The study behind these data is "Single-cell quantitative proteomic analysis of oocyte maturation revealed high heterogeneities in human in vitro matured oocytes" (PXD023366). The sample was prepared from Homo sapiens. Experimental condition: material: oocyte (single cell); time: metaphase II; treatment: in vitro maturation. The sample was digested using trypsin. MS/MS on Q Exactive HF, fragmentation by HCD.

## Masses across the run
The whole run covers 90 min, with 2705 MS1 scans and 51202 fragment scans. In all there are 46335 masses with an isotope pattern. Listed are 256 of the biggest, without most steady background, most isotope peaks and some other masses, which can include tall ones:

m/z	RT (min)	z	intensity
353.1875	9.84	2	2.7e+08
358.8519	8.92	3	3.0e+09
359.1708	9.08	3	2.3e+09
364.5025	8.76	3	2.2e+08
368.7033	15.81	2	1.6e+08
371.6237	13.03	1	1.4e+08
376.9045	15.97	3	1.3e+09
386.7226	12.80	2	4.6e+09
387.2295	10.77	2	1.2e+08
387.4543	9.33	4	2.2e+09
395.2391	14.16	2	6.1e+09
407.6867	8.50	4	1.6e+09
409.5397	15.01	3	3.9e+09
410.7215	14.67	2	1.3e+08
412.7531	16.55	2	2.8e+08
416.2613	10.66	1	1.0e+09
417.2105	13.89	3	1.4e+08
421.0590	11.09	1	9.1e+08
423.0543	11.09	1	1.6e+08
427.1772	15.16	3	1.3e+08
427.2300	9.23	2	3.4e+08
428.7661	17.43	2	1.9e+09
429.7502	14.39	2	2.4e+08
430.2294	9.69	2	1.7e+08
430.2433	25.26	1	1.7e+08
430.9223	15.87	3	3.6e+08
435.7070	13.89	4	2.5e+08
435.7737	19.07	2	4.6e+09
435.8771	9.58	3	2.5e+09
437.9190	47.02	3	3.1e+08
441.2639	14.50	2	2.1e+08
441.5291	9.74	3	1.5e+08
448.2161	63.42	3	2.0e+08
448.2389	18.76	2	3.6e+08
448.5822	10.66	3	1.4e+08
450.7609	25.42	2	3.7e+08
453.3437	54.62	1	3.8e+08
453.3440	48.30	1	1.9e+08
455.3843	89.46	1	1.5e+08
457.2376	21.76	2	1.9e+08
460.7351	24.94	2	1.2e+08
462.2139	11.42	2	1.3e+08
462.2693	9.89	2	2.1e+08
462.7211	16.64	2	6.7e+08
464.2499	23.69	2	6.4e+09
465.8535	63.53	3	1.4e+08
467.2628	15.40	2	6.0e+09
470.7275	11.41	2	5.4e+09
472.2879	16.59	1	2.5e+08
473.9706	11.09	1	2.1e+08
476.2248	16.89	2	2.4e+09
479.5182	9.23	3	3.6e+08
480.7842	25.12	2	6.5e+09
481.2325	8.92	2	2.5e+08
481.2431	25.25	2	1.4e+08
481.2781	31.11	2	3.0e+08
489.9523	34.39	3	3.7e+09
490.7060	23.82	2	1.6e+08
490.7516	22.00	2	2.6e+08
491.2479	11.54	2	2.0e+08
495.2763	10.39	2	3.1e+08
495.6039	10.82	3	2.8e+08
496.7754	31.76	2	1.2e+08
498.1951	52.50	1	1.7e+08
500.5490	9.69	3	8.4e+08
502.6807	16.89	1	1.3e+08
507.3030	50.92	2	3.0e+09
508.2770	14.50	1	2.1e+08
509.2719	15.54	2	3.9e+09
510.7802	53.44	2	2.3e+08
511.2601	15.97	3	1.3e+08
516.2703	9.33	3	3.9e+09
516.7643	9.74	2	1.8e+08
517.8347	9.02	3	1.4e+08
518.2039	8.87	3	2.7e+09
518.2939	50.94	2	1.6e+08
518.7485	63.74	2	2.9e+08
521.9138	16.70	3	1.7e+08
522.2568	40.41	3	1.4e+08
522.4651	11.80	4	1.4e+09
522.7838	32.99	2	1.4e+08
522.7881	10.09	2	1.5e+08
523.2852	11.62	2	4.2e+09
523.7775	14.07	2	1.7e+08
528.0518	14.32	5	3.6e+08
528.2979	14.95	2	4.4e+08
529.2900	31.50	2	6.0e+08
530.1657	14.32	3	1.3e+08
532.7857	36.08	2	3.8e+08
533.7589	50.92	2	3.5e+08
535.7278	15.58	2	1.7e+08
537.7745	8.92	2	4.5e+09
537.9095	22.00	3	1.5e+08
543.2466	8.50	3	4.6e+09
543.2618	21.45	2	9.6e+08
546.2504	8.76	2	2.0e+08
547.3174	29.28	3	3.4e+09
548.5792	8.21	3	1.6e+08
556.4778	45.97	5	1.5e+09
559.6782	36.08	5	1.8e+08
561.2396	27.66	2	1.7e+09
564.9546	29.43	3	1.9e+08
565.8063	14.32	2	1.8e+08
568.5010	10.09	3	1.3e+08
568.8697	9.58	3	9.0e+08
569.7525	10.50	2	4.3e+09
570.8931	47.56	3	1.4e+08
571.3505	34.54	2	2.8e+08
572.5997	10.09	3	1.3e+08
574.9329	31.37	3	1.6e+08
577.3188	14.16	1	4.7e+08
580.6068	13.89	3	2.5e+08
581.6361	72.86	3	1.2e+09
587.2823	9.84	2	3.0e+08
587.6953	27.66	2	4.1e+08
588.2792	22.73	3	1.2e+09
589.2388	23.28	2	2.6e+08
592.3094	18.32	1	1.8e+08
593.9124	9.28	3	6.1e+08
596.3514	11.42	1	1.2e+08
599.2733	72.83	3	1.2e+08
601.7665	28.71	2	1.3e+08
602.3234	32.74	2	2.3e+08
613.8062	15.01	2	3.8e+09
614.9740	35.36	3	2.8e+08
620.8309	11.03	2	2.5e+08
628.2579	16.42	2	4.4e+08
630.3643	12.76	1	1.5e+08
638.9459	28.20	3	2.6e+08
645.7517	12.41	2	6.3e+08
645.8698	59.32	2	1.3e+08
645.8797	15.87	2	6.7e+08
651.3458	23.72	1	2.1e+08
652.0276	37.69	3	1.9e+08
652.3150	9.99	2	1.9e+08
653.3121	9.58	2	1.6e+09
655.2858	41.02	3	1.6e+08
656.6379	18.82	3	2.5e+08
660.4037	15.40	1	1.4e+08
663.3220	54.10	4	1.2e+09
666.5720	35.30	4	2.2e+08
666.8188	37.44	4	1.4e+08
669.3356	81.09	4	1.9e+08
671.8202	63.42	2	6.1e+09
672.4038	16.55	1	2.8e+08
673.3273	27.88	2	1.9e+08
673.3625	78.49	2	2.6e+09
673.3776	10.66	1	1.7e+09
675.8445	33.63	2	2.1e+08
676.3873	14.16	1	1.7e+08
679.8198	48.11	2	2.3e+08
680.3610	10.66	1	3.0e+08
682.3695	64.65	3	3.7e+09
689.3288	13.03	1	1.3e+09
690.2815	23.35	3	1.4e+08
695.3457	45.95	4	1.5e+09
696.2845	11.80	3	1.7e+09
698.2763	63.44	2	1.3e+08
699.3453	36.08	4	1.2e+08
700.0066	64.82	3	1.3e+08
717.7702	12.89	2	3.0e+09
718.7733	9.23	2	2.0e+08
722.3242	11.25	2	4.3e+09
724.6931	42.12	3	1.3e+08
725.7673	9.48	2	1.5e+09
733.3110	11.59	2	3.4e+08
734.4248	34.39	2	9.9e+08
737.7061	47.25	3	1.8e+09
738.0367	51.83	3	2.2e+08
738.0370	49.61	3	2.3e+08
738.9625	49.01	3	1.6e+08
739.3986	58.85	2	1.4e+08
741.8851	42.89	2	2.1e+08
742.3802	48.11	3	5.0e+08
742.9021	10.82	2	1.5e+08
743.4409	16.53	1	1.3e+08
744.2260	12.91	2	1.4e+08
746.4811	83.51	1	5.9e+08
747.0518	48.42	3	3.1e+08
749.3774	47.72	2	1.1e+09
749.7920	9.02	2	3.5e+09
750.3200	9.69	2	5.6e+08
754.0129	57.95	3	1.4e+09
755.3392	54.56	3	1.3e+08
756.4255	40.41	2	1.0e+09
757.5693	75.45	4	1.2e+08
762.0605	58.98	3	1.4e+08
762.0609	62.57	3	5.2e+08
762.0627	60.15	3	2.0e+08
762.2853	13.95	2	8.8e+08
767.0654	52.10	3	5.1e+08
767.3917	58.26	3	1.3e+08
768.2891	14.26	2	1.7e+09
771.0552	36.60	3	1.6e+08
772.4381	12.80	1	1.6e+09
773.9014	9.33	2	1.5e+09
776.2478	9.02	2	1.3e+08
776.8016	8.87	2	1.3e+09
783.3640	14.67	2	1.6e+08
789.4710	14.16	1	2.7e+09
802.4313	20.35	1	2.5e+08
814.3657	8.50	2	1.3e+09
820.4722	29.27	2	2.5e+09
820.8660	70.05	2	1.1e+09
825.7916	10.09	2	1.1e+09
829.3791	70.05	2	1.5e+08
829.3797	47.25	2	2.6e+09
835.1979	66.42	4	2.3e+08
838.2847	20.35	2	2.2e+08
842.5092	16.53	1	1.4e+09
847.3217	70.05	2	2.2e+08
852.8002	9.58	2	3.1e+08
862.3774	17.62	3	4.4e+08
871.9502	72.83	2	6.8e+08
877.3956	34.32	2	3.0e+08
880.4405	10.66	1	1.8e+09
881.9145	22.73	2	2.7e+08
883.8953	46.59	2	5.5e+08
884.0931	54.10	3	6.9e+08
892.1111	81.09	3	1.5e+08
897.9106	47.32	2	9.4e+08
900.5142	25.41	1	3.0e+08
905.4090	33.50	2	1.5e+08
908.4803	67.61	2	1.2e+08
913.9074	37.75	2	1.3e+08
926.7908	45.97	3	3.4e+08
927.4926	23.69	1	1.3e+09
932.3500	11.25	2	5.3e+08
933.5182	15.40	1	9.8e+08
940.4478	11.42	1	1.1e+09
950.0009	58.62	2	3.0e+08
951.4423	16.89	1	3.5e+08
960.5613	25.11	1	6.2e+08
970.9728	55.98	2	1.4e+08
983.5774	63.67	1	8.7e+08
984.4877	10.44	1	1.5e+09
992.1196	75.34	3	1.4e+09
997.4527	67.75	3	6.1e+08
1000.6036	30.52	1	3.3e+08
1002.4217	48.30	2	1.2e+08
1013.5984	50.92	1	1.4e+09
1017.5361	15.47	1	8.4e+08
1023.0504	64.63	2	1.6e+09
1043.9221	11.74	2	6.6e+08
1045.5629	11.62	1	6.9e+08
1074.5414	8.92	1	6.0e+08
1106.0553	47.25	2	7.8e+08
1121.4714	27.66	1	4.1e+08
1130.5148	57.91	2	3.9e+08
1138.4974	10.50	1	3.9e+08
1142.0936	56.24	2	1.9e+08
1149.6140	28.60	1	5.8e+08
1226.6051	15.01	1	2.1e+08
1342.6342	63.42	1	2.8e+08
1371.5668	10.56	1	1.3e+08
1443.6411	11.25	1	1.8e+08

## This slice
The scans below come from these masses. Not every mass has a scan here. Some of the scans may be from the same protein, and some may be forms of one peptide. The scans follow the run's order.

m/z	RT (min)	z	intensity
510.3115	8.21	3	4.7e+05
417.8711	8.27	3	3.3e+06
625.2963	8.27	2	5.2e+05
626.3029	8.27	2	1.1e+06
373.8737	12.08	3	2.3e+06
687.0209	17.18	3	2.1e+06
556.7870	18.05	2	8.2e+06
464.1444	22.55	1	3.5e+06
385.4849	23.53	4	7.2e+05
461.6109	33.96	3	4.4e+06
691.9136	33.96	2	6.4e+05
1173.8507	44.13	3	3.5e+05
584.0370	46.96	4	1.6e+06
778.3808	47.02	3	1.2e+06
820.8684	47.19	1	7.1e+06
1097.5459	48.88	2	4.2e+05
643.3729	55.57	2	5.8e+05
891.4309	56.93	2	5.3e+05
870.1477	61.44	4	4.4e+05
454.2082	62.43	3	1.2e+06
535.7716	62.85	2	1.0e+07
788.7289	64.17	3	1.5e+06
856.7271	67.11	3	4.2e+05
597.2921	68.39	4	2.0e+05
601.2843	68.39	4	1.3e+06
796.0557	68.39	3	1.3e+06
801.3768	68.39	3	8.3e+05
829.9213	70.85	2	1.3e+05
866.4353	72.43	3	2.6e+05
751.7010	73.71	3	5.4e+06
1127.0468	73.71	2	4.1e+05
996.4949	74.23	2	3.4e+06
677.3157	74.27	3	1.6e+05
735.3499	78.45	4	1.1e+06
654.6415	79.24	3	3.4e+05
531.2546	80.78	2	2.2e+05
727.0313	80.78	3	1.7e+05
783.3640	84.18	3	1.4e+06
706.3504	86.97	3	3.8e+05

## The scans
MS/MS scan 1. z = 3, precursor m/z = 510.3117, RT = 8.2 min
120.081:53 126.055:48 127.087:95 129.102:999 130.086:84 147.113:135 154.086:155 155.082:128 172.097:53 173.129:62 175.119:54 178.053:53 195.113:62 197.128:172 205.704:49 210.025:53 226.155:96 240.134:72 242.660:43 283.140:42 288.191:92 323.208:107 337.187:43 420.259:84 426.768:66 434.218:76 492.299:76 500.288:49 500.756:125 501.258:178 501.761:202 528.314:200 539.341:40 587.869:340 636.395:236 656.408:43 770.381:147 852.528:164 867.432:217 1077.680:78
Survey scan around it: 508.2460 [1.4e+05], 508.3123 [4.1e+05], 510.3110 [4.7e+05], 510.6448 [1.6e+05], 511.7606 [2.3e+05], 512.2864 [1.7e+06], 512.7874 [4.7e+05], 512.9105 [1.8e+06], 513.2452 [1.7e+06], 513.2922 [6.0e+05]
Fragment matches: 129.10 is y1-H2O, 130.09 is y1-NH3, 147.11 is y1, 240.13 is b2-H2O, 283.14 is internal-PGQ, 323.21 is internal-KPP, 337.19 is b3-H2O, 420.26 is internal-KPPP, 426.77 is y8(2+), 528.31 is y5, 539.34 is y10(2+), 587.87 is y11(2+), 636.40 is y12(2+), 656.41 is y6, 852.53 is y8, 1077.68 is y10
Suggested sequence: (ac)-SKPPPKPVKPGQVK 99%
Protein: Osteoclast-stimulating factor 1 (OSTF1, Q92882)

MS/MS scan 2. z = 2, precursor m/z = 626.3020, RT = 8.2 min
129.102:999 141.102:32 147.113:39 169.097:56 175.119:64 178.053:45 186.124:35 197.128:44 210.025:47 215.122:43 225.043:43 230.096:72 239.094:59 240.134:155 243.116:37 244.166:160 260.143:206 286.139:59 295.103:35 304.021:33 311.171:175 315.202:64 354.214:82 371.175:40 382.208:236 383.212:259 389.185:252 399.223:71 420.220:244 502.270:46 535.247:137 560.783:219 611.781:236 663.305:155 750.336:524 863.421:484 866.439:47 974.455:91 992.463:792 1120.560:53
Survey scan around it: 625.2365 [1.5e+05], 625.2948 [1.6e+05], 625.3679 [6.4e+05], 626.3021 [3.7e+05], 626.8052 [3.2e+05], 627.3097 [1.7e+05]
Fragment matches: 175.12 is y1, 243.12 is b2-NH3, 260.14 is b2, 371.18 is b3-H2O, 389.19 is b3, 420.22 is y4, 502.27 is b4, 535.25 is y5, 560.78 is y10(2+), 663.31 is y6, 750.34 is y7, 863.42 is y8, 974.46 is y9-H2O, 992.46 is y9, 1120.56 is y10
Suggested sequence: MKELSQDSTGR 99%
Protein: Spermine synthase (SMS, P52788)

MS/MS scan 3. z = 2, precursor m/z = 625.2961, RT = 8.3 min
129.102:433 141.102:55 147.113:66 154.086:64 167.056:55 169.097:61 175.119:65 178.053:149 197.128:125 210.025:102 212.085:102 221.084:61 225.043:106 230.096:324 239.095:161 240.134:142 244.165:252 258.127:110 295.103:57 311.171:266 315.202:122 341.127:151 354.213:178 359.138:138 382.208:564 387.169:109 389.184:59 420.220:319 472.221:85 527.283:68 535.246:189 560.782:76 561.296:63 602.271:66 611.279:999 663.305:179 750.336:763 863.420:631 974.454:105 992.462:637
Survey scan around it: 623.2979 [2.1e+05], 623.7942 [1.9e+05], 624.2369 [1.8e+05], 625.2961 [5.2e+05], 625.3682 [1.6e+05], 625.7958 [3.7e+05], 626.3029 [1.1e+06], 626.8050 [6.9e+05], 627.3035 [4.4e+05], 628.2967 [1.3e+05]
Fragment matches: none made
Suggested sequence: no confident match

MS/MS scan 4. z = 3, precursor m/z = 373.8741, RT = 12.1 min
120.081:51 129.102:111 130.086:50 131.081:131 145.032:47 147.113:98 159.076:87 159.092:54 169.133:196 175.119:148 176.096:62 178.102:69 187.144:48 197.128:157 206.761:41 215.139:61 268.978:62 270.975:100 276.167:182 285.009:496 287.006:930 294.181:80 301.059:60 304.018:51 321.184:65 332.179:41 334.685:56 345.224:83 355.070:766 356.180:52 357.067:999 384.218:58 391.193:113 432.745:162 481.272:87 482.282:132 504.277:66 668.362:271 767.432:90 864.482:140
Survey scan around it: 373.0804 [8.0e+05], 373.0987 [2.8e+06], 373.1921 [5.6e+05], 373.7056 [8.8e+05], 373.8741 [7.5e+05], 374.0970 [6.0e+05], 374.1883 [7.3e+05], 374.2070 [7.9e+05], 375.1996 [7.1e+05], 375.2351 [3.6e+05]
Fragment matches: 131.08 is a2, 159.08 is b2, 159.09 is Imm-W, 175.12 is y1, 294.18 is internal-PPV, 321.18 is y8(3+), 334.69 is y5(2+), 345.22 is y3, 384.22 is y6(2+), 432.75 is y7(2+), 481.27 is y8(2+), 482.28 is y4, 668.36 is y5, 767.43 is y6, 864.48 is y7
Suggested sequence: ASPPVWHAVR 99%
Protein: EZH inhibitory protein (EZHIP, Q86X51)

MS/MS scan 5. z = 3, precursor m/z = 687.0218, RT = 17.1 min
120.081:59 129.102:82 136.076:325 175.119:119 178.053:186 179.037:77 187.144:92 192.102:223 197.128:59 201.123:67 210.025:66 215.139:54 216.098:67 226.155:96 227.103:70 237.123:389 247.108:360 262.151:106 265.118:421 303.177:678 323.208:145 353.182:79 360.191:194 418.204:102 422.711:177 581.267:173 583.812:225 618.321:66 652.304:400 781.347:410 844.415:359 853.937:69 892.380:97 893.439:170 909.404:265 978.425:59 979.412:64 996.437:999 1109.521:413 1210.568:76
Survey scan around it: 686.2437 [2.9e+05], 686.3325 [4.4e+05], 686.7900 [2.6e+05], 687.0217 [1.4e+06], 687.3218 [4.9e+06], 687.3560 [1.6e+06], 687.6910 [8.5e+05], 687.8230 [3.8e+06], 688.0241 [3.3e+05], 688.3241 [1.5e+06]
Fragment matches: 175.12 is y1, 197.13 is a2, 237.12 is y4-NH3(2+), 262.15 is y2, 323.21 is internal-PPK, 353.18 is b3, 422.71 is y7(2+), 583.81 is y10(2+), 618.32 is y5, 844.42 is y7, 853.94 is y15(2+), 893.44 is b8
Suggested sequence: (pyro)-QLQGPEKEPPKPEQVESR 90%
Protein: Perilipin-3 (PLIN3, O60664)

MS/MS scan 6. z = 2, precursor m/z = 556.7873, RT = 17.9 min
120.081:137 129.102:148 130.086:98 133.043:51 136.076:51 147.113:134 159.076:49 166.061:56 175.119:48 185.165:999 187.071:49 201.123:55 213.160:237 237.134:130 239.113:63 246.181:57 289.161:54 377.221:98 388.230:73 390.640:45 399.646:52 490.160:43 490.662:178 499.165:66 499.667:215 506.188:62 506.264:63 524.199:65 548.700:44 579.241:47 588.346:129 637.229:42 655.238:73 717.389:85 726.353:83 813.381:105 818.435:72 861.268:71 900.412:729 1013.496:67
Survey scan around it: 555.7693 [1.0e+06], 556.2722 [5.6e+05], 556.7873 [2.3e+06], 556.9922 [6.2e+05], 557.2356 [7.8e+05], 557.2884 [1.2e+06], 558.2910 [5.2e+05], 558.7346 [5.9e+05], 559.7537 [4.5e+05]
Fragment matches: 129.10 is y1-H2O, 130.09 is y1-NH3, 136.08 is Imm-Y, 147.11 is y1, 185.17 is a2, 201.12 is internal-IS, 213.16 is b2, 246.18 is y2, 377.22 is y3, 506.26 is y4, 726.35 is y6, 813.38 is y7, 900.41 is y8, 1013.50 is y9
Suggested sequence: VISSGYEMVK 99%
Protein: L-lactate dehydrogenase A-like 6A (LDHAL6A, Q6ZMR3)

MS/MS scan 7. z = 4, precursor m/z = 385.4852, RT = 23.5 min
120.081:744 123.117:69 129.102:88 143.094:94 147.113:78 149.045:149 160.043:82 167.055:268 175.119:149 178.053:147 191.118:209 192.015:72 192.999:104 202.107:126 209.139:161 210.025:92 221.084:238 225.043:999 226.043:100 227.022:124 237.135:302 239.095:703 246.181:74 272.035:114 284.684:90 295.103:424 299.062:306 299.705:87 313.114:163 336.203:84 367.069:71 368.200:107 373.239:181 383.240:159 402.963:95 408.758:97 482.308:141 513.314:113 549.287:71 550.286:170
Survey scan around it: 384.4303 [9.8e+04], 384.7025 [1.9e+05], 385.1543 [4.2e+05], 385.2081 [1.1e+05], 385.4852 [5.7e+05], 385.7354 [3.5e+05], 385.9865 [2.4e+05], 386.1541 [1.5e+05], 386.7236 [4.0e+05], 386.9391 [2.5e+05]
Fragment matches: 120.08 is Imm-F, 129.10 is y1-H2O, 147.11 is y1, 246.18 is y2, 383.24 is y3, 482.31 is y4, 513.31 is b4
Suggested sequence: RKLDLFANVVHVK 90%
Protein: Isocitrate dehydrogenase [NAD] subunit beta, mitochondrial (IDH3B, O43837)

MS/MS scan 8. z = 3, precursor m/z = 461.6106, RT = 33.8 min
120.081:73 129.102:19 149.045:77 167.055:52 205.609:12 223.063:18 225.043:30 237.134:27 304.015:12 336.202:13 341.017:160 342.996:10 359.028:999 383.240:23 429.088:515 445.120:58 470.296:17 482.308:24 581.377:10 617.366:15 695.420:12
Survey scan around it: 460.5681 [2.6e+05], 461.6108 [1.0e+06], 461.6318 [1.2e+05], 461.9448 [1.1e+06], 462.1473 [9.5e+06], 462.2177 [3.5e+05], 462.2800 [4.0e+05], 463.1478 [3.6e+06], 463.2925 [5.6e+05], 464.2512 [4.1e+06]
Fragment matches: 120.08 is Imm-F, 129.10 is y1-H2O, 383.24 is y3, 470.30 is b4, 482.31 is y4, 581.38 is y5, 617.37 is b5, 695.42 is y6
Suggested sequence: KLDLFANVVHVK 90%
Protein: Isocitrate dehydrogenase [NAD] subunit beta, mitochondrial (IDH3B, O43837)

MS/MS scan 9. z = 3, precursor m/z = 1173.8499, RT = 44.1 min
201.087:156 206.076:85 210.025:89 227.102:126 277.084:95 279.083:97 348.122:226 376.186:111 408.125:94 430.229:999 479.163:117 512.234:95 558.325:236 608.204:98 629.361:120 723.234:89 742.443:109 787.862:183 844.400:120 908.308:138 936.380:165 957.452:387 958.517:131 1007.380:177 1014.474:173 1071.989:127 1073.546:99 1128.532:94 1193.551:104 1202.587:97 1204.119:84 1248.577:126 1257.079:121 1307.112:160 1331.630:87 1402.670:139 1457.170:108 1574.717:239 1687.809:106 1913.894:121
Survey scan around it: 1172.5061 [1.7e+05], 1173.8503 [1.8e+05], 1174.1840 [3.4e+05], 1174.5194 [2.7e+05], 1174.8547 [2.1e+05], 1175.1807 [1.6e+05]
Fragment matches: 201.09 is b2, 227.10 is internal-PE, 277.08 is internal-EM(ox), 279.08 is internal-M(ox)M, 348.12 is b3, 408.13 is internal-EM(ox)M, 430.23 is y4, 479.16 is b4, 512.23 is internal-PELGD, 558.33 is y5, 608.20 is b5, 629.36 is y6, 723.23 is b6, 742.44 is y7, 787.86 is y15(2+), 844.40 is y16(2+), 908.31 is b8, 957.45 is y18(2+), 958.52 is y9, 1007.38 is b9, 1014.47 is y19(2+), 1071.99 is y20(2+), 1073.55 is y10, 1128.53 is y21(2+), 1202.59 is y11, 1257.08 is y23(2+), 1331.63 is y12, 1402.67 is y13, 1574.72 is y15, 1687.81 is y16, 1913.89 is y18
Suggested sequence: AEM(ox)MEDGQVQEIDNPELGDAEEDSELAKPGEK 95%
Protein: NACHT, LRR and PYD domains-containing protein 7 (NLRP7, Q8WX94)

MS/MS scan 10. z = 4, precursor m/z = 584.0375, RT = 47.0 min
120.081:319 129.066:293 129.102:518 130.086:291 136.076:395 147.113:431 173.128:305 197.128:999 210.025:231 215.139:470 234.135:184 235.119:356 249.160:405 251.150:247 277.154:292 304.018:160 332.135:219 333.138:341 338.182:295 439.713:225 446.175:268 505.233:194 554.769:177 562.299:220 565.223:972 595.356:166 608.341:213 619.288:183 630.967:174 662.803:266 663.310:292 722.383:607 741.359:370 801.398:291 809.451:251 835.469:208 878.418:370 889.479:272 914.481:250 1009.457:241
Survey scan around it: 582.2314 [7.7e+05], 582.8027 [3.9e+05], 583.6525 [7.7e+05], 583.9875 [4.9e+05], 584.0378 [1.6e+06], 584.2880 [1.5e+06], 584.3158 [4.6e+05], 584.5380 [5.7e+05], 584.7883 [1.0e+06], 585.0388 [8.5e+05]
Fragment matches: 120.08 is Imm-F, 129.10 is y1-H2O, 130.09 is y1-NH3, 147.11 is y1, 215.14 is a2, 338.18 is internal-SIH, 439.71 is y7(2+), 505.23 is y8(2+), 554.77 is y9(2+), 562.30 is b5-H2O, 619.29 is y10(2+), 630.97 is y16(3+), 662.80 is y11(2+), 663.31 is y11(2+) isotope, 741.36 is y6, 878.42 is y7, 1009.46 is y8
Suggested sequence: EISIHLTNTSEVMHC(cam)SFSLK 90%
Protein: NACHT, LRR and PYD domains-containing protein 7 (NLRP7, Q8WX94)

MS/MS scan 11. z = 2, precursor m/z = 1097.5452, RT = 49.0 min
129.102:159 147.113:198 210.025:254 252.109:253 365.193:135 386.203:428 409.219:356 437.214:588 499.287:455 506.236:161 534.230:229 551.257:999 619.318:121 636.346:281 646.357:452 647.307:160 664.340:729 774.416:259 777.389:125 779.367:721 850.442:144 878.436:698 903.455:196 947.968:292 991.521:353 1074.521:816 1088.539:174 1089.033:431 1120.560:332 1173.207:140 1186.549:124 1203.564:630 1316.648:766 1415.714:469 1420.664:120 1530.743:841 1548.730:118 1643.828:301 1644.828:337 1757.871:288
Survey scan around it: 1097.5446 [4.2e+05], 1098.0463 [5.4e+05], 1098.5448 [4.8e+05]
Fragment matches: 129.10 is y1-H2O, 147.11 is y1, 252.11 is internal-HN, 365.19 is internal-HNI, 386.20 is y4, 409.22 is a4, 437.21 is b4, 499.29 is y5, 534.23 is b5-NH3, 551.26 is b5, 636.35 is a6, 646.36 is y6, 664.34 is b6, 774.42 is y7, 779.37 is b7, 850.44 is a8, 878.44 is b8, 903.46 is y8, 947.97 is y17(2+), 991.52 is b9, 1074.52 is y10, 1088.54 is p-H2O(2+), 1089.03 is p-NH3(2+), 1120.56 is b10, 1203.56 is y11, 1316.65 is y12, 1415.71 is y13, 1420.66 is b13, 1530.74 is y14, 1548.73 is b14, 1643.83 is y15, 1644.83 is y15 isotope, 1757.87 is y16
Suggested sequence: LGEHNIDVLEGNEQFIN(-nh3)AAK 70% or anything else 30%
Protein: Trypsin (P00761, Sus scrofa), a common contaminant, if the peptide is right

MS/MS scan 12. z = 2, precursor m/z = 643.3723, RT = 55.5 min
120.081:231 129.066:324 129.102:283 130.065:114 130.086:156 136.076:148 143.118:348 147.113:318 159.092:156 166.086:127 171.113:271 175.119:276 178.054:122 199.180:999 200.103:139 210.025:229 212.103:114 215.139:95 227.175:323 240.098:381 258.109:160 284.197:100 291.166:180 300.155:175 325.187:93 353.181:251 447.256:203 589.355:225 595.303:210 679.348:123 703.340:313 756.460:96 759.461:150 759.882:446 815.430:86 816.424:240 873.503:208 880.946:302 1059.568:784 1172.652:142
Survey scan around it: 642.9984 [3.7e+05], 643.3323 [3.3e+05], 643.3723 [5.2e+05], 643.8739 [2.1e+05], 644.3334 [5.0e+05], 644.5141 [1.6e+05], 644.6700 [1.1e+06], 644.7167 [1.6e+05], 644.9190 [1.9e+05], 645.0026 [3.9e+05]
Fragment matches: 129.10 is y1-H2O, 130.09 is y1-NH3, 147.11 is y1, 199.18 is a2, 227.18 is b2, 284.20 is b3, 300.16 is internal-LGE, 589.36 is y5, 759.46 is y7, 873.50 is y8, 1059.57 is y10, 1172.65 is y11
Suggested sequence: ILGENGITDLIK 99%
Protein: L-lactate dehydrogenase A-like 6A (LDHAL6A, Q6ZMR3)

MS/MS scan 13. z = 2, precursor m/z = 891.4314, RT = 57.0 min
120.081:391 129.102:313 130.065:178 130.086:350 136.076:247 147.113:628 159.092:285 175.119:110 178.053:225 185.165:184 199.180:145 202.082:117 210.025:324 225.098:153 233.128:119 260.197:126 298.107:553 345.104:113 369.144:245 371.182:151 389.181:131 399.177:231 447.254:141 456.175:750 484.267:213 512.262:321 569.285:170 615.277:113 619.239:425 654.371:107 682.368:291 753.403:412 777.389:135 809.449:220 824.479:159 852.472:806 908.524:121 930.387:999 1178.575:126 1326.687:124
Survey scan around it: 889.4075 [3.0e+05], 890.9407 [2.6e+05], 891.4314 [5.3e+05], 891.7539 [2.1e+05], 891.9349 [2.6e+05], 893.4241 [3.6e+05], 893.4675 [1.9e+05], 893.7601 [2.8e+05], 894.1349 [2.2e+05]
Fragment matches: 120.08 is Imm-F, 129.10 is y1-H2O, 130.09 is y1-NH3, 136.08 is Imm-Y, 147.11 is y1, 298.11 is y2, 369.14 is y3, 371.18 is a4, 399.18 is b4, 456.18 is y4, 484.27 is a5, 512.26 is b5, 569.29 is b6, 619.24 is y5, 654.37 is a7, 682.37 is b7, 753.40 is b8, 824.48 is a9, 852.47 is b9, 930.39 is y8, 1326.69 is b13
Suggested sequence: GFGHIGIAVPDVYSAC(triox)K 85% or anything else 15%
Protein: Lactoylglutathione lyase (GLO1, Q04760)

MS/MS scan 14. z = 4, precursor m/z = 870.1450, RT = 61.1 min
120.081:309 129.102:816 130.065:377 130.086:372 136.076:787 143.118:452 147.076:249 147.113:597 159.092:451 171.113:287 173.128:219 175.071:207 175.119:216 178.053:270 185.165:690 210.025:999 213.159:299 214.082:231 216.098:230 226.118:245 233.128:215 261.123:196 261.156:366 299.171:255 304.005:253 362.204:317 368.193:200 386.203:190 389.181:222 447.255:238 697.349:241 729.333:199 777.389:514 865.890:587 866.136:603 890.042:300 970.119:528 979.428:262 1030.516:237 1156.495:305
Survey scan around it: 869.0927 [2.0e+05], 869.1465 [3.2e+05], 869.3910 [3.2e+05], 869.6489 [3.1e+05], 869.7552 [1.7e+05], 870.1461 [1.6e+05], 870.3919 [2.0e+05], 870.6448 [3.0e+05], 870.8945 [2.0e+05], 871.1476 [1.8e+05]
Fragment matches: 120.08 is Imm-F, 129.10 is y1-H2O, 130.09 is y1-NH3, 136.08 is Imm-Y, 143.12 is a2, 147.11 is y1, 159.09 is Imm-W, 171.11 is b2, 216.10 is internal-QS, 261.16 is y2, 299.17 is b3, 362.20 is y3, 368.19 is b4-H2O, 386.20 is b4, 697.35 is y6, 865.89 is p-NH3(4+), 866.14 is p-NH3(4+) isotope, 890.04 is b23(3+), 1030.52 is y9
Suggested sequence: GLQSIFQEQGMAESVHTWQDHGYLATYTNK + a potassium ion in place of a proton (+37.956 Da) (site open) 40% or anything else 60%
Protein: Spermine synthase (SMS, P52788), if the peptide is right

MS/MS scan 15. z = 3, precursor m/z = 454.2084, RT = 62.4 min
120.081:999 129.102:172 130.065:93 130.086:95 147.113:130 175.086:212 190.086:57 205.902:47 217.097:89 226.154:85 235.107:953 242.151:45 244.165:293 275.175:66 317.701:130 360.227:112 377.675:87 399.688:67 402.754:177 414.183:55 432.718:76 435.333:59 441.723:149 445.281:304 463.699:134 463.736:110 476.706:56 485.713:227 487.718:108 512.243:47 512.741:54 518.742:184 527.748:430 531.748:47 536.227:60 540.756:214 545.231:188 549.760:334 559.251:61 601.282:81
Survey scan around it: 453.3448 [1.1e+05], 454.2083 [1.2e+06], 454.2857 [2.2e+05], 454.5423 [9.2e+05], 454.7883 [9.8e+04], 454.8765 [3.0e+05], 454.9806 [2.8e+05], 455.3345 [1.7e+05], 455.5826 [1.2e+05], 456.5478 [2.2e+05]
Fragment matches: 120.08 is Imm-F, 129.10 is y1-H2O, 130.09 is y1-NH3, 147.11 is y1, 226.15 is y2-H2O, 235.11 is a2, 244.17 is y2, 512.24 is y9-H2O(2+), 512.74 is y9-NH3(2+), 540.76 is y10-H2O(2+), 549.76 is y10(2+)
Suggested sequence: DFGDLSFTPVPK with a calcium ion in place of two protons (+37.947 Da) (unlocalised) 40% or anything else 60%
Protein: Arginase-2, mitochondrial (ARG2, P78540), if the peptide is right

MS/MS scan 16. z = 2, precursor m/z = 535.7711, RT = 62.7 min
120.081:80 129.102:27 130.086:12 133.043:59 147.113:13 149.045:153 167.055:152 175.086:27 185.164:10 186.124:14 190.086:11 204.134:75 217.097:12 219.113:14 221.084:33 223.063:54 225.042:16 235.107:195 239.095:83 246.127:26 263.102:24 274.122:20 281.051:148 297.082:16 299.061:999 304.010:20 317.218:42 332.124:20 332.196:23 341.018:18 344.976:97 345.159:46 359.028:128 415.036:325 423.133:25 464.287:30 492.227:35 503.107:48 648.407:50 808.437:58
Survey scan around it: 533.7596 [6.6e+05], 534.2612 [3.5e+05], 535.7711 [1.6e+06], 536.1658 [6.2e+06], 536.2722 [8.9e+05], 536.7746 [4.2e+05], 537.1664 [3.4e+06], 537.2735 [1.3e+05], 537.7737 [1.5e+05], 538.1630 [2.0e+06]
Fragment matches: 120.08 is Imm-F, 129.10 is y1-H2O, 130.09 is y1-NH3, 133.04 is Imm-C(cam), 147.11 is y1, 186.12 is y2-H2O, 204.13 is y2, 235.11 is a2, 263.10 is b2, 317.22 is y3, 423.13 is b3, 464.29 is y4, 648.41 is y6, 808.44 is y7
Suggested sequence: DFC(cam)LAFIGK 99%
Protein: NACHT, LRR and PYD domains-containing protein 7 (NLRP7, Q8WX94)

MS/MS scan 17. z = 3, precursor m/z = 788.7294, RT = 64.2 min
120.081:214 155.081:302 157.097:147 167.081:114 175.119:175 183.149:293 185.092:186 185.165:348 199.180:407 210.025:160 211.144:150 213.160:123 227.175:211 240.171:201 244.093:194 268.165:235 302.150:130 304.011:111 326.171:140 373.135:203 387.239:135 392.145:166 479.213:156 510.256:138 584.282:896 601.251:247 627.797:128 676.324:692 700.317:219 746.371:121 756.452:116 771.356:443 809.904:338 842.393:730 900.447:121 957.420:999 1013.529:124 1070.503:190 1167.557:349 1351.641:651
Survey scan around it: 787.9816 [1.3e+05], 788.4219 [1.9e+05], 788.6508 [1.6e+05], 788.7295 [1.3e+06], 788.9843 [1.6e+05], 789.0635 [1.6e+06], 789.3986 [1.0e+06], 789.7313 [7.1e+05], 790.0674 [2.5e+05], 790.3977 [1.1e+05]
Fragment matches: 120.08 is Imm-F, 155.08 is internal-PG, 157.10 is internal-PS-CO, 167.08 is internal-PS-H2O, 175.12 is y1, 183.15 is internal-IP-CO, 185.09 is internal-PS, 199.18 is a2, 211.14 is internal-IP, 227.18 is b2, 244.09 is internal-QD, 268.17 is internal-PGI, 302.15 is internal-FPG, 326.17 is internal-PLD, 373.14 is internal-QDE, 392.15 is internal-DEF, 479.21 is y8(2+), 510.26 is internal-PSPLD, 584.28 is y10(2+), 601.25 is y4, 627.80 is y11(2+), 676.32 is y12(2+), 700.32 is y5, 746.37 is b6, 771.36 is y6, 809.90 is y15(2+), 842.39 is y7, 900.45 is b8, 957.42 is y8, 1013.53 is b9, 1070.50 is y9, 1167.56 is y10, 1351.64 is y12
Suggested sequence: LLQDEFPGIPSPLDAAVEC(cam)HR 99%
Protein: Hemopexin (HPX, P02790)

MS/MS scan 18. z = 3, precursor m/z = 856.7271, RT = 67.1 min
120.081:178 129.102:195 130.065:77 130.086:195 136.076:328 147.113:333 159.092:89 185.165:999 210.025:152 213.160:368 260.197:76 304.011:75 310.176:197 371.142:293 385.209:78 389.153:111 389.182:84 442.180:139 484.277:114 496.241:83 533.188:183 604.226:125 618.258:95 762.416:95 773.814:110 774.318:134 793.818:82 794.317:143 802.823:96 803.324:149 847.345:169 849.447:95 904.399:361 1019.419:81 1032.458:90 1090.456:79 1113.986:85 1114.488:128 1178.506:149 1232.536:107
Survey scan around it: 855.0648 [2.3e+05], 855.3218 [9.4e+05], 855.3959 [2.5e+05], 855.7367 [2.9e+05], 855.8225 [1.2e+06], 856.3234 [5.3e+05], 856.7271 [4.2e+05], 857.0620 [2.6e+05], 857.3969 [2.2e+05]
Fragment matches: 129.10 is y1-H2O, 130.09 is y1-NH3, 136.08 is Imm-Y, 147.11 is y1, 185.17 is a2, 213.16 is b2, 260.20 is y2, 389.18 is internal-PYQ, 762.42 is y6, 849.45 is y7, 1032.46 is y17(2+), 1113.99 is y18(2+), 1114.49 is y18(2+) isotope, 1178.51 is y19(2+)
Suggested sequence: LVEYDIDEVVYDEDSPYQNIK with a sodium ion in place of a proton (+21.982 Da); the site is not settled 40% or anything else 60%
Protein: Spermine synthase (SMS, P52788), if the peptide is right

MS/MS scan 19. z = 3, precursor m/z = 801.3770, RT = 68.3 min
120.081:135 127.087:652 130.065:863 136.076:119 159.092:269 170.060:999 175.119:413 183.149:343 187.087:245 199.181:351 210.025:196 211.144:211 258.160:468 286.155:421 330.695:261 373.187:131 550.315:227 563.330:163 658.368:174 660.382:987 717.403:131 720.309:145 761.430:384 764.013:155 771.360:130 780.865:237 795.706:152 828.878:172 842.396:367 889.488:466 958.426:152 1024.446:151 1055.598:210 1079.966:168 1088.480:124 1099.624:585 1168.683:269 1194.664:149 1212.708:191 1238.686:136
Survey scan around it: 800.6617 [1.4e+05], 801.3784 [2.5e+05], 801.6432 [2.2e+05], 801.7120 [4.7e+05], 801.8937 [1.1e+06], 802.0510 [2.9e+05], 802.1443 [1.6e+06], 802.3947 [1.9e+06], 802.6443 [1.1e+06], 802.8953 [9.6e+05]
Fragment matches: 120.08 is Imm-F, 175.12 is y1, 199.18 is a2, 771.36 is y6, 795.71 is p-NH3(3+), 842.40 is y7, 958.43 is y17-NH3(2+), 1024.45 is y18(2+), 1079.97 is y19-NH3(2+), 1088.48 is y19(2+)
Suggested sequence: LLQDEFPGIPSPLDAAVEC(cam)HR, carrying a calcium ion in place of two protons (+37.947 Da) at an undetermined site 40% or anything else 60%
Protein: Hemopexin (HPX, P02790), if the peptide is right

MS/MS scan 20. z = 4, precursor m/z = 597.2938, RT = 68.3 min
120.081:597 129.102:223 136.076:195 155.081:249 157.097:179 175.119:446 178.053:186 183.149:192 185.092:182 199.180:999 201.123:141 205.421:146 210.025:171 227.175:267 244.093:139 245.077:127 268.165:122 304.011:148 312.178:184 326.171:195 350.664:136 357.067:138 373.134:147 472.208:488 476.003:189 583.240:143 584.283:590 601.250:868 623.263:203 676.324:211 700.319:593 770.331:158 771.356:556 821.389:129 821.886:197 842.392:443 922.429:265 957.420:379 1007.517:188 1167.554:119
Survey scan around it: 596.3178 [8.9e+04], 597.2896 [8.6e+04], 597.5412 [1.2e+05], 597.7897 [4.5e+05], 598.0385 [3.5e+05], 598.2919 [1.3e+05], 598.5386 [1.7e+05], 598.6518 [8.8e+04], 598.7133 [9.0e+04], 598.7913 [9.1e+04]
Against scan 17, the neutral mass is about 21.98 Da heavier. The peaks in common include scan 17's y4, y5, y6, y7, y8, y10, y10(2+) and y12(2+). Moved by the same mass: that scan's b8 to 922.43.
Fragment matches: 120.08 is Imm-F, 155.08 is internal-PG, 157.10 is internal-PS-CO, 175.12 is y1, 185.09 is internal-PS, 199.18 is a2, 227.18 is b2, 244.09 is internal-QD, 268.17 is internal-PGI, 312.18 is y2, 326.17 is internal-PLD, 350.66 is y5(2+), 472.21 is y3, 583.24 is y4-H2O, 584.28 is y10(2+), 601.25 is y4, 676.32 is y12(2+), 700.32 is y5, 771.36 is y6, 842.39 is y7, 922.43 is b8, 957.42 is y8, 1167.55 is y10
Suggested sequence: LLQDEFPGIPSPLDAAVEC(cam)HR with a sodium ion in place of a proton (+21.982 Da); the site is not settled 90%
Protein: Hemopexin (HPX, P02790)

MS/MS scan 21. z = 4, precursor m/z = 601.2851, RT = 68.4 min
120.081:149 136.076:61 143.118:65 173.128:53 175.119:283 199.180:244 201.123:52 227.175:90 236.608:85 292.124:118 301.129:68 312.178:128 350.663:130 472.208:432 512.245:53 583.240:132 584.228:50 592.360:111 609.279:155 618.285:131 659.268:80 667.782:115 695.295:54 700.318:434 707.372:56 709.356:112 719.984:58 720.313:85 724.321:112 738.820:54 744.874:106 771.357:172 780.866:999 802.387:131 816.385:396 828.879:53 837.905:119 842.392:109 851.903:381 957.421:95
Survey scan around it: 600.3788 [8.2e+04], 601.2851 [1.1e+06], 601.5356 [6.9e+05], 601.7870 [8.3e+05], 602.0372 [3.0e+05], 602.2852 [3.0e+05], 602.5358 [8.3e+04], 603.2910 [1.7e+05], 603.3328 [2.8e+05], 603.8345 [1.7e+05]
Fragment matches: none made
Suggested sequence: unassigned

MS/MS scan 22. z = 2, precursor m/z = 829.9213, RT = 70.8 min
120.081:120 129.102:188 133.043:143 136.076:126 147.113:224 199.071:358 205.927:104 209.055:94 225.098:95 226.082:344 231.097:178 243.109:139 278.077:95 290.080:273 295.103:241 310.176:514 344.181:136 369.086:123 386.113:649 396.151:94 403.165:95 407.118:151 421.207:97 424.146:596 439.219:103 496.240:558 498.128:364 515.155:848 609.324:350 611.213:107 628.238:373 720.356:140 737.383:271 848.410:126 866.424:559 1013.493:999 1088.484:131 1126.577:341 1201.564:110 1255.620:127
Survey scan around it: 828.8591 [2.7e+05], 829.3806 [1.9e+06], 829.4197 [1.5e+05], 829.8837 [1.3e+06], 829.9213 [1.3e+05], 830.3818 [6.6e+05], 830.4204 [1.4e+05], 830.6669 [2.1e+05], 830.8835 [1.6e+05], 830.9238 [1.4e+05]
Fragment matches: 133.04 is Imm-C(cam), 136.08 is Imm-Y, 231.10 is b2, 344.18 is b3, 1088.48 is y9, 1201.56 is y10
Suggested sequence: TELLLADYLGYC(cam)AR via the M+1 peak 55% or anything else 45%
Protein: Bcl-2-like protein 10 (BCL2L10, Q9HD36), if the peptide is right

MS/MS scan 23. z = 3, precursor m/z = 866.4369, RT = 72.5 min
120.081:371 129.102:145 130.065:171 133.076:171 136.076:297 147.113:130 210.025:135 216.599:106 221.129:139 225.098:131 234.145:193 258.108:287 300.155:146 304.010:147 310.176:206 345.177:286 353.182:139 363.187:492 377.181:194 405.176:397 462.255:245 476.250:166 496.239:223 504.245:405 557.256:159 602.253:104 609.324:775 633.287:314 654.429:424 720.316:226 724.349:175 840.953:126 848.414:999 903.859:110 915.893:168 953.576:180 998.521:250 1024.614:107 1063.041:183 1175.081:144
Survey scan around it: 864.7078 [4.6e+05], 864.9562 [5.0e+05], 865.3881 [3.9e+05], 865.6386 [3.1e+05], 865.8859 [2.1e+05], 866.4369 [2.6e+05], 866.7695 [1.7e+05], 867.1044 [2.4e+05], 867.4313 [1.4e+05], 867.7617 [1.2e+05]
Fragment matches: 120.08 is Imm-F, 221.13 is a2, 258.11 is internal-AGE, 300.16 is internal-GEI, 602.25 is b5, 654.43 is y6, 840.95 is y16(2+), 915.89 is b17(2+), 953.58 is y9, 998.52 is y19(2+), 1024.61 is y10, 1063.04 is y20(2+), 1175.08 is y22(2+)
Suggested sequence: TFSHELSDFGLESTAGEIPVVAIR and a sodium ion in place of a proton (+21.982 Da), position not fixed by the fragments 40% or anything else 60%
Protein: Protein disulfide-isomerase A3 (PDIA3, P30101), if the peptide is right

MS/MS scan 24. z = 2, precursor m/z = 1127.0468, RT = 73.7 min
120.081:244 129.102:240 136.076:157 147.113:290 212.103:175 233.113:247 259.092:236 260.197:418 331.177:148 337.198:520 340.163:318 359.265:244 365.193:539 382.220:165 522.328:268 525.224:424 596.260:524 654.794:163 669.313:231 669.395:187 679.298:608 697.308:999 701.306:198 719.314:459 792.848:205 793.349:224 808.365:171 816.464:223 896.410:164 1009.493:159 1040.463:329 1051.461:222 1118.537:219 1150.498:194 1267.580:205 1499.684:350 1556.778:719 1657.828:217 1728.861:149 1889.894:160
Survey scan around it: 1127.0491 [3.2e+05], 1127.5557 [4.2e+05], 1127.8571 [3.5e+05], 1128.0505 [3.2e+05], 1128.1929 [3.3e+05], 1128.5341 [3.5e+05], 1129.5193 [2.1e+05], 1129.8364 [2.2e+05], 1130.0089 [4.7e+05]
Fragment matches: 120.08 is Imm-F, 129.10 is y1-H2O, 136.08 is Imm-Y, 147.11 is y1, 260.20 is y2, 337.20 is a4, 359.27 is y3, 365.19 is b4, 522.33 is y4, 525.22 is b5, 596.26 is b6, 654.79 is b12(2+), 669.31 is a7, 669.40 is y5, 679.30 is b7-H2O, 697.31 is b7, 719.31 is b13(2+), 792.85 is b14(2+), 793.35 is b14(2+) isotope, 816.46 is y6, 1051.46 is b10, 1118.54 is p-NH3(2+), 1556.78 is y12, 1657.83 is y13, 1728.86 is y14
Suggested sequence: LGGHC(cam)ATPEQWAEFFYVLK 99%
Protein: NACHT, LRR and PYD domains-containing protein 7 (NLRP7, Q8WX94)

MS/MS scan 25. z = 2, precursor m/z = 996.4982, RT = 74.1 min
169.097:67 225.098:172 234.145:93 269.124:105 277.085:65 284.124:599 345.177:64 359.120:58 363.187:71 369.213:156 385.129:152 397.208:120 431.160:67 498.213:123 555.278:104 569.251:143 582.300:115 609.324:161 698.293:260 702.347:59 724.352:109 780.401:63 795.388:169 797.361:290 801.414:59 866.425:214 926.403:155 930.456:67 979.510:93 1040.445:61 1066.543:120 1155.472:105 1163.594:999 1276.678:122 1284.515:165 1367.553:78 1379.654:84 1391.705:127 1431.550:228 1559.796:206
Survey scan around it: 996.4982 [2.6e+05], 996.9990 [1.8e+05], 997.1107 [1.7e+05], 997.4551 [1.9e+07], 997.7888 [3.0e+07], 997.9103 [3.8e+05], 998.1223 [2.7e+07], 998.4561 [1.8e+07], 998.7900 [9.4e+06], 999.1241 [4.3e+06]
Fragment matches: 269.12 is b3-H2O, 795.39 is y13-NH3(2+), 930.46 is y16-H2O(2+), 1379.65 is y11
Suggested sequence: NATVNILEEMNLTELC(cam)K 60% or M(ox)EFVRQALAYLEQSYK 10% or anything else 30%
The evidence is split between these peptides.
Protein: NACHT, LRR and PYD domains-containing protein 7 (NLRP7, Q8WX94), if the peptide is right
Likely also present: SHC(cam)IAEVENDEM(ox)PADLPSLAADFVESK [z=3] - 225.10 is b2, 234.15 is y2, 363.19 is y3, 385.13 is b3, 498.21 is b4, 569.25 is b5, 609.32 is y5, 698.29 is b6, 724.35 is y6, 797.36 is b7, 866.43 is y8, 926.40 is b8, 979.51 is y9, 1040.45 is b9, 1066.54 is y10, 1155.47 is b10, 1163.59 is y11, 1276.68 is y12, 1284.52 is b11, 1391.71 is y13, 1431.55 is b12, 1559.80 is y15

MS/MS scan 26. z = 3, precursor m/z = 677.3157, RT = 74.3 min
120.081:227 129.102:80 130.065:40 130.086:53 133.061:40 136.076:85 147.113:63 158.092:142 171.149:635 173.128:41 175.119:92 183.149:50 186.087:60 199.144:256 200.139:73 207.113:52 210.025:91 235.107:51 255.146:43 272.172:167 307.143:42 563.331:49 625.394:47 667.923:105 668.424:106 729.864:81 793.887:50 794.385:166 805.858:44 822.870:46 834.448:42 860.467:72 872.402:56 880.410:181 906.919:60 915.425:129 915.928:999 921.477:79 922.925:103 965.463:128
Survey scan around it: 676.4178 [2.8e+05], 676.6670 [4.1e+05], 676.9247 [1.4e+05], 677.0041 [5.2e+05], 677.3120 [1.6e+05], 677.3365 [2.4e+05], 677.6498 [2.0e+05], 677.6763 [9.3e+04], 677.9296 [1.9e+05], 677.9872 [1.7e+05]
Fragment matches: 129.10 is y1-H2O, 130.09 is y1-NH3, 147.11 is y1, 158.09 is a2, 186.09 is b2, 307.14 is y2, 822.87 is y13(2+), 872.40 is y14(2+), 922.93 is y15(2+)
Suggested sequence: NATVNILEEMNLTELC(cam)K with a potassium ion in place of a proton (+37.956 Da) (unlocalised) 40% or anything else 60%
Protein: NACHT, LRR and PYD domains-containing protein 7 (NLRP7, Q8WX94), if the peptide is right

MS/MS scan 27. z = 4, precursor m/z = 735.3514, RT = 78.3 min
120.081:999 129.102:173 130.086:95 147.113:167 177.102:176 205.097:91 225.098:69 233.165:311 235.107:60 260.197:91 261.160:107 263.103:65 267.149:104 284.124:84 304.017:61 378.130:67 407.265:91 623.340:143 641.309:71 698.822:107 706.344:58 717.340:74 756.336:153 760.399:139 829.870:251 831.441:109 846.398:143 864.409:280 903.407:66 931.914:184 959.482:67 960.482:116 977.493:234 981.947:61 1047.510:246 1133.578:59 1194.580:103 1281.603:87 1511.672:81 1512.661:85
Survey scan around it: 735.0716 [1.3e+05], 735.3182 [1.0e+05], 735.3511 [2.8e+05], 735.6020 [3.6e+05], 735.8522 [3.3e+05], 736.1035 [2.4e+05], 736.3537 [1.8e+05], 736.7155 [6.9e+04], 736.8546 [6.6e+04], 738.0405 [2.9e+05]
Fragment matches: 120.08 is Imm-F, 129.10 is y1-H2O, 130.09 is y1-NH3, 147.11 is y1, 177.10 is internal-GF-CO, 205.10 is internal-GF, 225.10 is internal-HS, 233.17 is a2, 235.11 is internal-SF, 260.20 is y2, 261.16 is b2, 263.10 is internal-FD, 378.13 is internal-FDD, 407.27 is y3, 623.34 is y5, 641.31 is y11(2+), 698.82 is y12(2+), 706.34 is b6, 756.34 is y13(2+), 760.40 is y6, 829.87 is y14(2+), 831.44 is y7, 846.40 is b8-H2O, 864.41 is b8, 903.41 is y15(2+), 931.91 is y16(2+), 959.48 is b9-H2O, 960.48 is y8, 977.49 is b9, 1047.51 is y9, 1133.58 is b11, 1194.58 is y10, 1281.60 is y11, 1511.67 is y13
Suggested sequence: FISDKDASIVGFFDDSFSEAHSEFLK 99%
Protein: Protein disulfide-isomerase A3 (PDIA3, P30101)

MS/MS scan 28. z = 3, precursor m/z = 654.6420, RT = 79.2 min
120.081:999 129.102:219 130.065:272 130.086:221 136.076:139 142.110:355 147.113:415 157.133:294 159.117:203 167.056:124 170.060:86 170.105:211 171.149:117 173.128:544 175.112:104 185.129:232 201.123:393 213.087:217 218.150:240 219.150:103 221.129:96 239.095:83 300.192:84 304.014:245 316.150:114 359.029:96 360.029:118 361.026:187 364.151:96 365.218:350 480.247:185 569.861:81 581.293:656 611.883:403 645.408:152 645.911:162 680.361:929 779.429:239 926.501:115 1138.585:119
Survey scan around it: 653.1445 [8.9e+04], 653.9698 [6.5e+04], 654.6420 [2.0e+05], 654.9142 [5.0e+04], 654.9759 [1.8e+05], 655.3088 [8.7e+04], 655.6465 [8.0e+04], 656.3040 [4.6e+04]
Fragment matches: 120.08 is Imm-F, 129.10 is y1-H2O, 130.09 is y1-NH3, 147.11 is y1, 157.13 is internal-LA-CO, 173.13 is a2, 185.13 is internal-LA, 201.12 is b2, 213.09 is internal-PD, 218.15 is y2, 300.19 is b3, 316.15 is internal-VTD, 364.15 is internal-TDF, 365.22 is y3, 480.25 is y4, 581.29 is y5, 680.36 is y6, 779.43 is y7, 926.50 is y8, 1138.59 is y10
Suggested sequence: SLVASLAEPDFVVTDFAK plus an iron(III) ion in place of three protons (+52.911 Da), site not determined 90%
Protein: Ubiquitin-like modifier-activating enzyme 1 (UBA1, P22314)

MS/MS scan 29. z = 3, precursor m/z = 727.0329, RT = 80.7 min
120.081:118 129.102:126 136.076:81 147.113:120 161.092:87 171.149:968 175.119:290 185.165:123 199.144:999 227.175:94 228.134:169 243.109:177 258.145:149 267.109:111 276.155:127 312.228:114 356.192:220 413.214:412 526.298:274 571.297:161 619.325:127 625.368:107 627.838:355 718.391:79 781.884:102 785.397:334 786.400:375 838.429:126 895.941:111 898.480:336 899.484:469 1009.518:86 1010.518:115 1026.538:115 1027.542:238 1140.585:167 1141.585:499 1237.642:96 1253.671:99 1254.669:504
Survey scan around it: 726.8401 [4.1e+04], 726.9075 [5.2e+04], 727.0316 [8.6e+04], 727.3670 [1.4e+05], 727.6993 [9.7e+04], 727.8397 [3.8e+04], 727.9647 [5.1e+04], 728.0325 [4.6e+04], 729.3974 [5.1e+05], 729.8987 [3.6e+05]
Fragment matches: 161.09 is a2, 175.12 is y1, 781.88 is y12(2+), 838.43 is y13(2+), 895.94 is y14(2+)
Suggested sequence: TSTVDLPIENQLLWQIDR plus a potassium ion in place of a proton (+37.956 Da), site not determined 40% or anything else 60%
Protein: Heat shock 70 kDa protein 4 (HSPA4, P34932), if the peptide is right

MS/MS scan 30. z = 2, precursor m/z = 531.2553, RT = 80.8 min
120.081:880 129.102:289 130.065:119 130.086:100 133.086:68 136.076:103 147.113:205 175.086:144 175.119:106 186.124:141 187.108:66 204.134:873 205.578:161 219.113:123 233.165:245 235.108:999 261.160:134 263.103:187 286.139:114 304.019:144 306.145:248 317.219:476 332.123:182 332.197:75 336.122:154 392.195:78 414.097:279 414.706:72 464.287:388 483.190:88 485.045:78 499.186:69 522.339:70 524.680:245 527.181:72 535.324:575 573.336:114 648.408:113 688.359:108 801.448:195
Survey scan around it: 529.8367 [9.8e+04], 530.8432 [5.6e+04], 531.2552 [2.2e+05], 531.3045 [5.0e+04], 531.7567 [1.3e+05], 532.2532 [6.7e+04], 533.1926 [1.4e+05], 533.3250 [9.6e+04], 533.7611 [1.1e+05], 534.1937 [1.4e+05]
Compared with scan 16, the neutral mass is about 9.03 Da lighter. Recurring here: that scan's b2, y1, y2, y3, y4 and y6. Shifted by that mass: scan 16's b3 to 414.10.
Fragment matches: 120.08 is Imm-F, 129.10 is y1-H2O, 130.09 is y1-NH3, 147.11 is y1, 186.12 is y2-H2O, 187.11 is y2-NH3, 204.13 is y2, 219.11 is internal-AF, 233.17 is internal-FI-CO, 235.11 is a2, 261.16 is internal-FI, 263.10 is b2, 317.22 is y3, 332.20 is internal-LAF, 336.12 is internal-C(triox)LA, 414.10 is b3, 464.29 is y4, 483.19 is internal-FC(triox)LA, 499.19 is a4, 527.18 is b4, 535.32 is y5, 648.41 is y6
Suggested sequence: DFC(triox)LAFIGK 90%
Protein: NACHT, LRR and PYD domains-containing protein 7 (NLRP7, Q8WX94)

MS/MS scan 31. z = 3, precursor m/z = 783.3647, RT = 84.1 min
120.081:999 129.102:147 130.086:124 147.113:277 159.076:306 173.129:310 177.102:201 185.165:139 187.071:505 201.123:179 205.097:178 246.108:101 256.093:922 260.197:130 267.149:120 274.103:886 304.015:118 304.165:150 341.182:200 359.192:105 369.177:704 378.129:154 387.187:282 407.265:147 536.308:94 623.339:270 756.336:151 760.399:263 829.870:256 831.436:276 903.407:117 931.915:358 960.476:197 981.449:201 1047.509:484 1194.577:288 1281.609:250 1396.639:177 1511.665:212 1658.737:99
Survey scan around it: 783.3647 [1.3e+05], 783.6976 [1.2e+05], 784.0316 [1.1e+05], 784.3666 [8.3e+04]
Compared with scan 27, this peptide measures about 590.30 Da lighter. The peaks in common include that scan's y9, y10, y11, y13, y13(2+), y14(2+), y15(2+) and y16(2+). Moved by the same mass: scan 27's b8 to 274.10 (b3 here), b9 to 387.19 (b4 here).
Fragment matches: 120.08 is Imm-F, 129.10 is y1-H2O, 130.09 is y1-NH3, 147.11 is y1, 159.08 is a2, 173.13 is internal-SI-CO, 177.10 is internal-GF-CO, 187.07 is b2, 201.12 is internal-SI, 205.10 is internal-GF, 246.11 is a3, 256.09 is b3-H2O, 260.20 is y2, 274.10 is b3, 304.17 is internal-VGF, 359.19 is a4, 369.18 is b4-H2O, 378.13 is internal-FDD, 387.19 is b4, 407.27 is y3, 536.31 is y4, 623.34 is y5, 756.34 is y13(2+), 760.40 is y6, 829.87 is y14(2+), 831.44 is y7, 903.41 is y15(2+), 931.92 is y16(2+), 960.48 is y8, 981.45 is y17(2+), 1047.51 is y9, 1194.58 is y10, 1281.61 is y11, 1396.64 is y12, 1511.67 is y13, 1658.74 is y14
Suggested sequence: DASIVGFFDDSFSEAHSEFLK 99%
Protein: Protein disulfide-isomerase A3 (PDIA3, P30101)

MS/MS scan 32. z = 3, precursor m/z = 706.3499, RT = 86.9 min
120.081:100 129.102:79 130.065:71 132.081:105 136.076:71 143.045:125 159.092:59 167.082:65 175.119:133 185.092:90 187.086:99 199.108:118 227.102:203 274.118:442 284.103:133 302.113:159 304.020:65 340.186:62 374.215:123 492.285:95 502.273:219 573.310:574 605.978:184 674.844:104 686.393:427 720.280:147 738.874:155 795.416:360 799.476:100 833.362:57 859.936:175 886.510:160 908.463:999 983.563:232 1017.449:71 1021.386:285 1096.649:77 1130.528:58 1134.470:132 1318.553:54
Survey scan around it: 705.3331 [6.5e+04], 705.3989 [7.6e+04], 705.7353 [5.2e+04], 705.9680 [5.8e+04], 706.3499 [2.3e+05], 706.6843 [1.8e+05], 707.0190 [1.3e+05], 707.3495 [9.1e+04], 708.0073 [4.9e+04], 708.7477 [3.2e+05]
Fragment matches: 159.09 is Imm-W, 167.08 is internal-PS-H2O, 175.12 is y1, 185.09 is internal-PS, 199.11 is internal-PE-CO, 227.10 is internal-PE, 274.12 is a2, 284.10 is b2-H2O, 302.11 is b2, 340.19 is internal-PEL, 374.22 is y3, 492.29 is y9(2+), 502.27 is y4, 573.31 is y5, 605.98 is y16(3+), 674.84 is y12(2+), 686.39 is y6, 720.28 is internal-PELQD(na)D, 738.87 is y13(2+), 795.42 is y14(2+), 799.48 is y7, 859.94 is y15(2+), 886.51 is y8, 908.46 is y16(2+), 983.56 is y9, 1021.39 is b8, 1096.65 is y10, 1134.47 is b9, 1318.55 is b11
Suggested sequence: DWPELQDDIPSILAQAQR with a sodium ion in place of a proton (+21.982 Da); the site is not settled 90%
Protein: NACHT, LRR and PYD domains-containing protein 7 (NLRP7, Q8WX94)

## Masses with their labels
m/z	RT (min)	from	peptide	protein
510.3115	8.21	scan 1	(ac)-SKPPPKPVKPGQVK	OSTF1
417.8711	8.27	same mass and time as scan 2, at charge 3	MKELSQDSTGR	SMS
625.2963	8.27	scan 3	not assigned	-
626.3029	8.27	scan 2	MKELSQDSTGR	SMS
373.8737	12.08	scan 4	ASPPVWHAVR	EZHIP
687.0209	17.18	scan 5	(pyro)-QLQGPEKEPPKPEQVESR	PLIN3
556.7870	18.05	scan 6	VISSGYEMVK	LDHAL6A
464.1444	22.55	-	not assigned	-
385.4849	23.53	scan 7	RKLDLFANVVHVK	IDH3B
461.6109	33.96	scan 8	KLDLFANVVHVK	IDH3B
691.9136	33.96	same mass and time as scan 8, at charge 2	KLDLFANVVHVK	IDH3B
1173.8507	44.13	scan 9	AEM(ox)MEDGQVQEIDNPELGDAEEDSELAKPGEK	NLRP7
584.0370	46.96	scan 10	EISIHLTNTSEVMHC(cam)SFSLK	NLRP7
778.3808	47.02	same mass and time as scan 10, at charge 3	EISIHLTNTSEVMHC(cam)SFSLK	NLRP7
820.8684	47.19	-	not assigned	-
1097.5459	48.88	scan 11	LGEHNIDVLEGNEQFIN(-nh3)AAK (uncertain)	Trypsin (P00761) of Sus scrofa, a contaminant, if the peptide is right
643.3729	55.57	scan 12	ILGENGITDLIK	LDHAL6A
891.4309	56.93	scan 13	GFGHIGIAVPDVYSAC(triox)K	GLO1
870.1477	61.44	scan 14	GLQSIFQEQGMAESVHTWQDHGYLATYTNK, carrying a potassium ion in place of a proton (+37.956 Da) at an undetermined site (only a guess)	SMS, if the peptide is right
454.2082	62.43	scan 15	DFGDLSFTPVPK + a calcium ion in place of two protons (+37.947 Da) (site open) (only a guess)	ARG2, if the peptide is right
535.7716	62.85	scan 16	DFC(cam)LAFIGK	NLRP7
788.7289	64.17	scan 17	LLQDEFPGIPSPLDAAVEC(cam)HR	HPX
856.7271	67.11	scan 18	LVEYDIDEVVYDEDSPYQNIK, carrying a sodium ion in place of a proton (+21.982 Da) at an undetermined site (only a guess)	SMS, if the peptide is right
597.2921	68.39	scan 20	LLQDEFPGIPSPLDAAVEC(cam)HR with a sodium ion in place of a proton (+21.982 Da) (unlocalised)	HPX
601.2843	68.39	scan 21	not assigned	-
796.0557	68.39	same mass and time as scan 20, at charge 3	LLQDEFPGIPSPLDAAVEC(cam)HR and a sodium ion in place of a proton (+21.982 Da), position not fixed by the fragments	HPX
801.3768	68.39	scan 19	LLQDEFPGIPSPLDAAVEC(cam)HR, carrying a calcium ion in place of two protons (+37.947 Da) at an undetermined site (only a guess)	HPX, if the peptide is right
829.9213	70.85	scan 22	TELLLADYLGYC(cam)AR via the M+1 peak (uncertain)	BCL2L10, if the peptide is right
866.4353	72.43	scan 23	TFSHELSDFGLESTAGEIPVVAIR + a sodium ion in place of a proton (+21.982 Da) (site open) (only a guess)	PDIA3, if the peptide is right
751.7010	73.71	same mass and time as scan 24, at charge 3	LGGHC(cam)ATPEQWAEFFYVLK	NLRP7
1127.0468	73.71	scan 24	LGGHC(cam)ATPEQWAEFFYVLK	NLRP7
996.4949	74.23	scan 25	NATVNILEEMNLTELC(cam)K (uncertain)	NLRP7, if the peptide is right
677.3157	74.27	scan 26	NATVNILEEMNLTELC(cam)K, carrying a potassium ion in place of a proton (+37.956 Da) at an undetermined site (only a guess)	NLRP7, if the peptide is right
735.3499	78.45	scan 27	FISDKDASIVGFFDDSFSEAHSEFLK	PDIA3
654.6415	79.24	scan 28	SLVASLAEPDFVVTDFAK + an iron(III) ion in place of three protons (+52.911 Da) (site open)	UBA1
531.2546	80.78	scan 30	DFC(triox)LAFIGK	NLRP7
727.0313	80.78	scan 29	TSTVDLPIENQLLWQIDR and a potassium ion in place of a proton (+37.956 Da), position not fixed by the fragments (only a guess)	HSPA4, if the peptide is right
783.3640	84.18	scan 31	DASIVGFFDDSFSEAHSEFLK	PDIA3
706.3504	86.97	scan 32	DWPELQDDIPSILAQAQR with a sodium ion in place of a proton (+21.982 Da); the site is not settled	NLRP7

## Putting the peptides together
- Scans 6 and 12: 2 peptides of L-lactate dehydrogenase A-like 6A (LDHAL6A, Q6ZMR3). These scans cover residues 234-243 and 294-305 of its 332 residues.
- Scans 7 and 8: 2 peptides of Isocitrate dehydrogenase [NAD] subunit beta, mitochondrial (IDH3B, O43837). These scans cover residues 134-146 of its 385 residues.
- Scans 9, 10, 16, 24, 30 and 32: 5 peptides of NACHT, LRR and PYD domains-containing protein 7 (NLRP7, Q8WX94). These scans cover residues 89-120, 230-247, 593-612, 722-730 and 768-786 of its 980 residues. Scans 25 and 26 may belong here too.
- Scans 27 and 31: 2 peptides of Protein disulfide-isomerase A3 (PDIA3, P30101). These scans cover residues 148-173 of its 505 residues. Scan 23 may belong here too.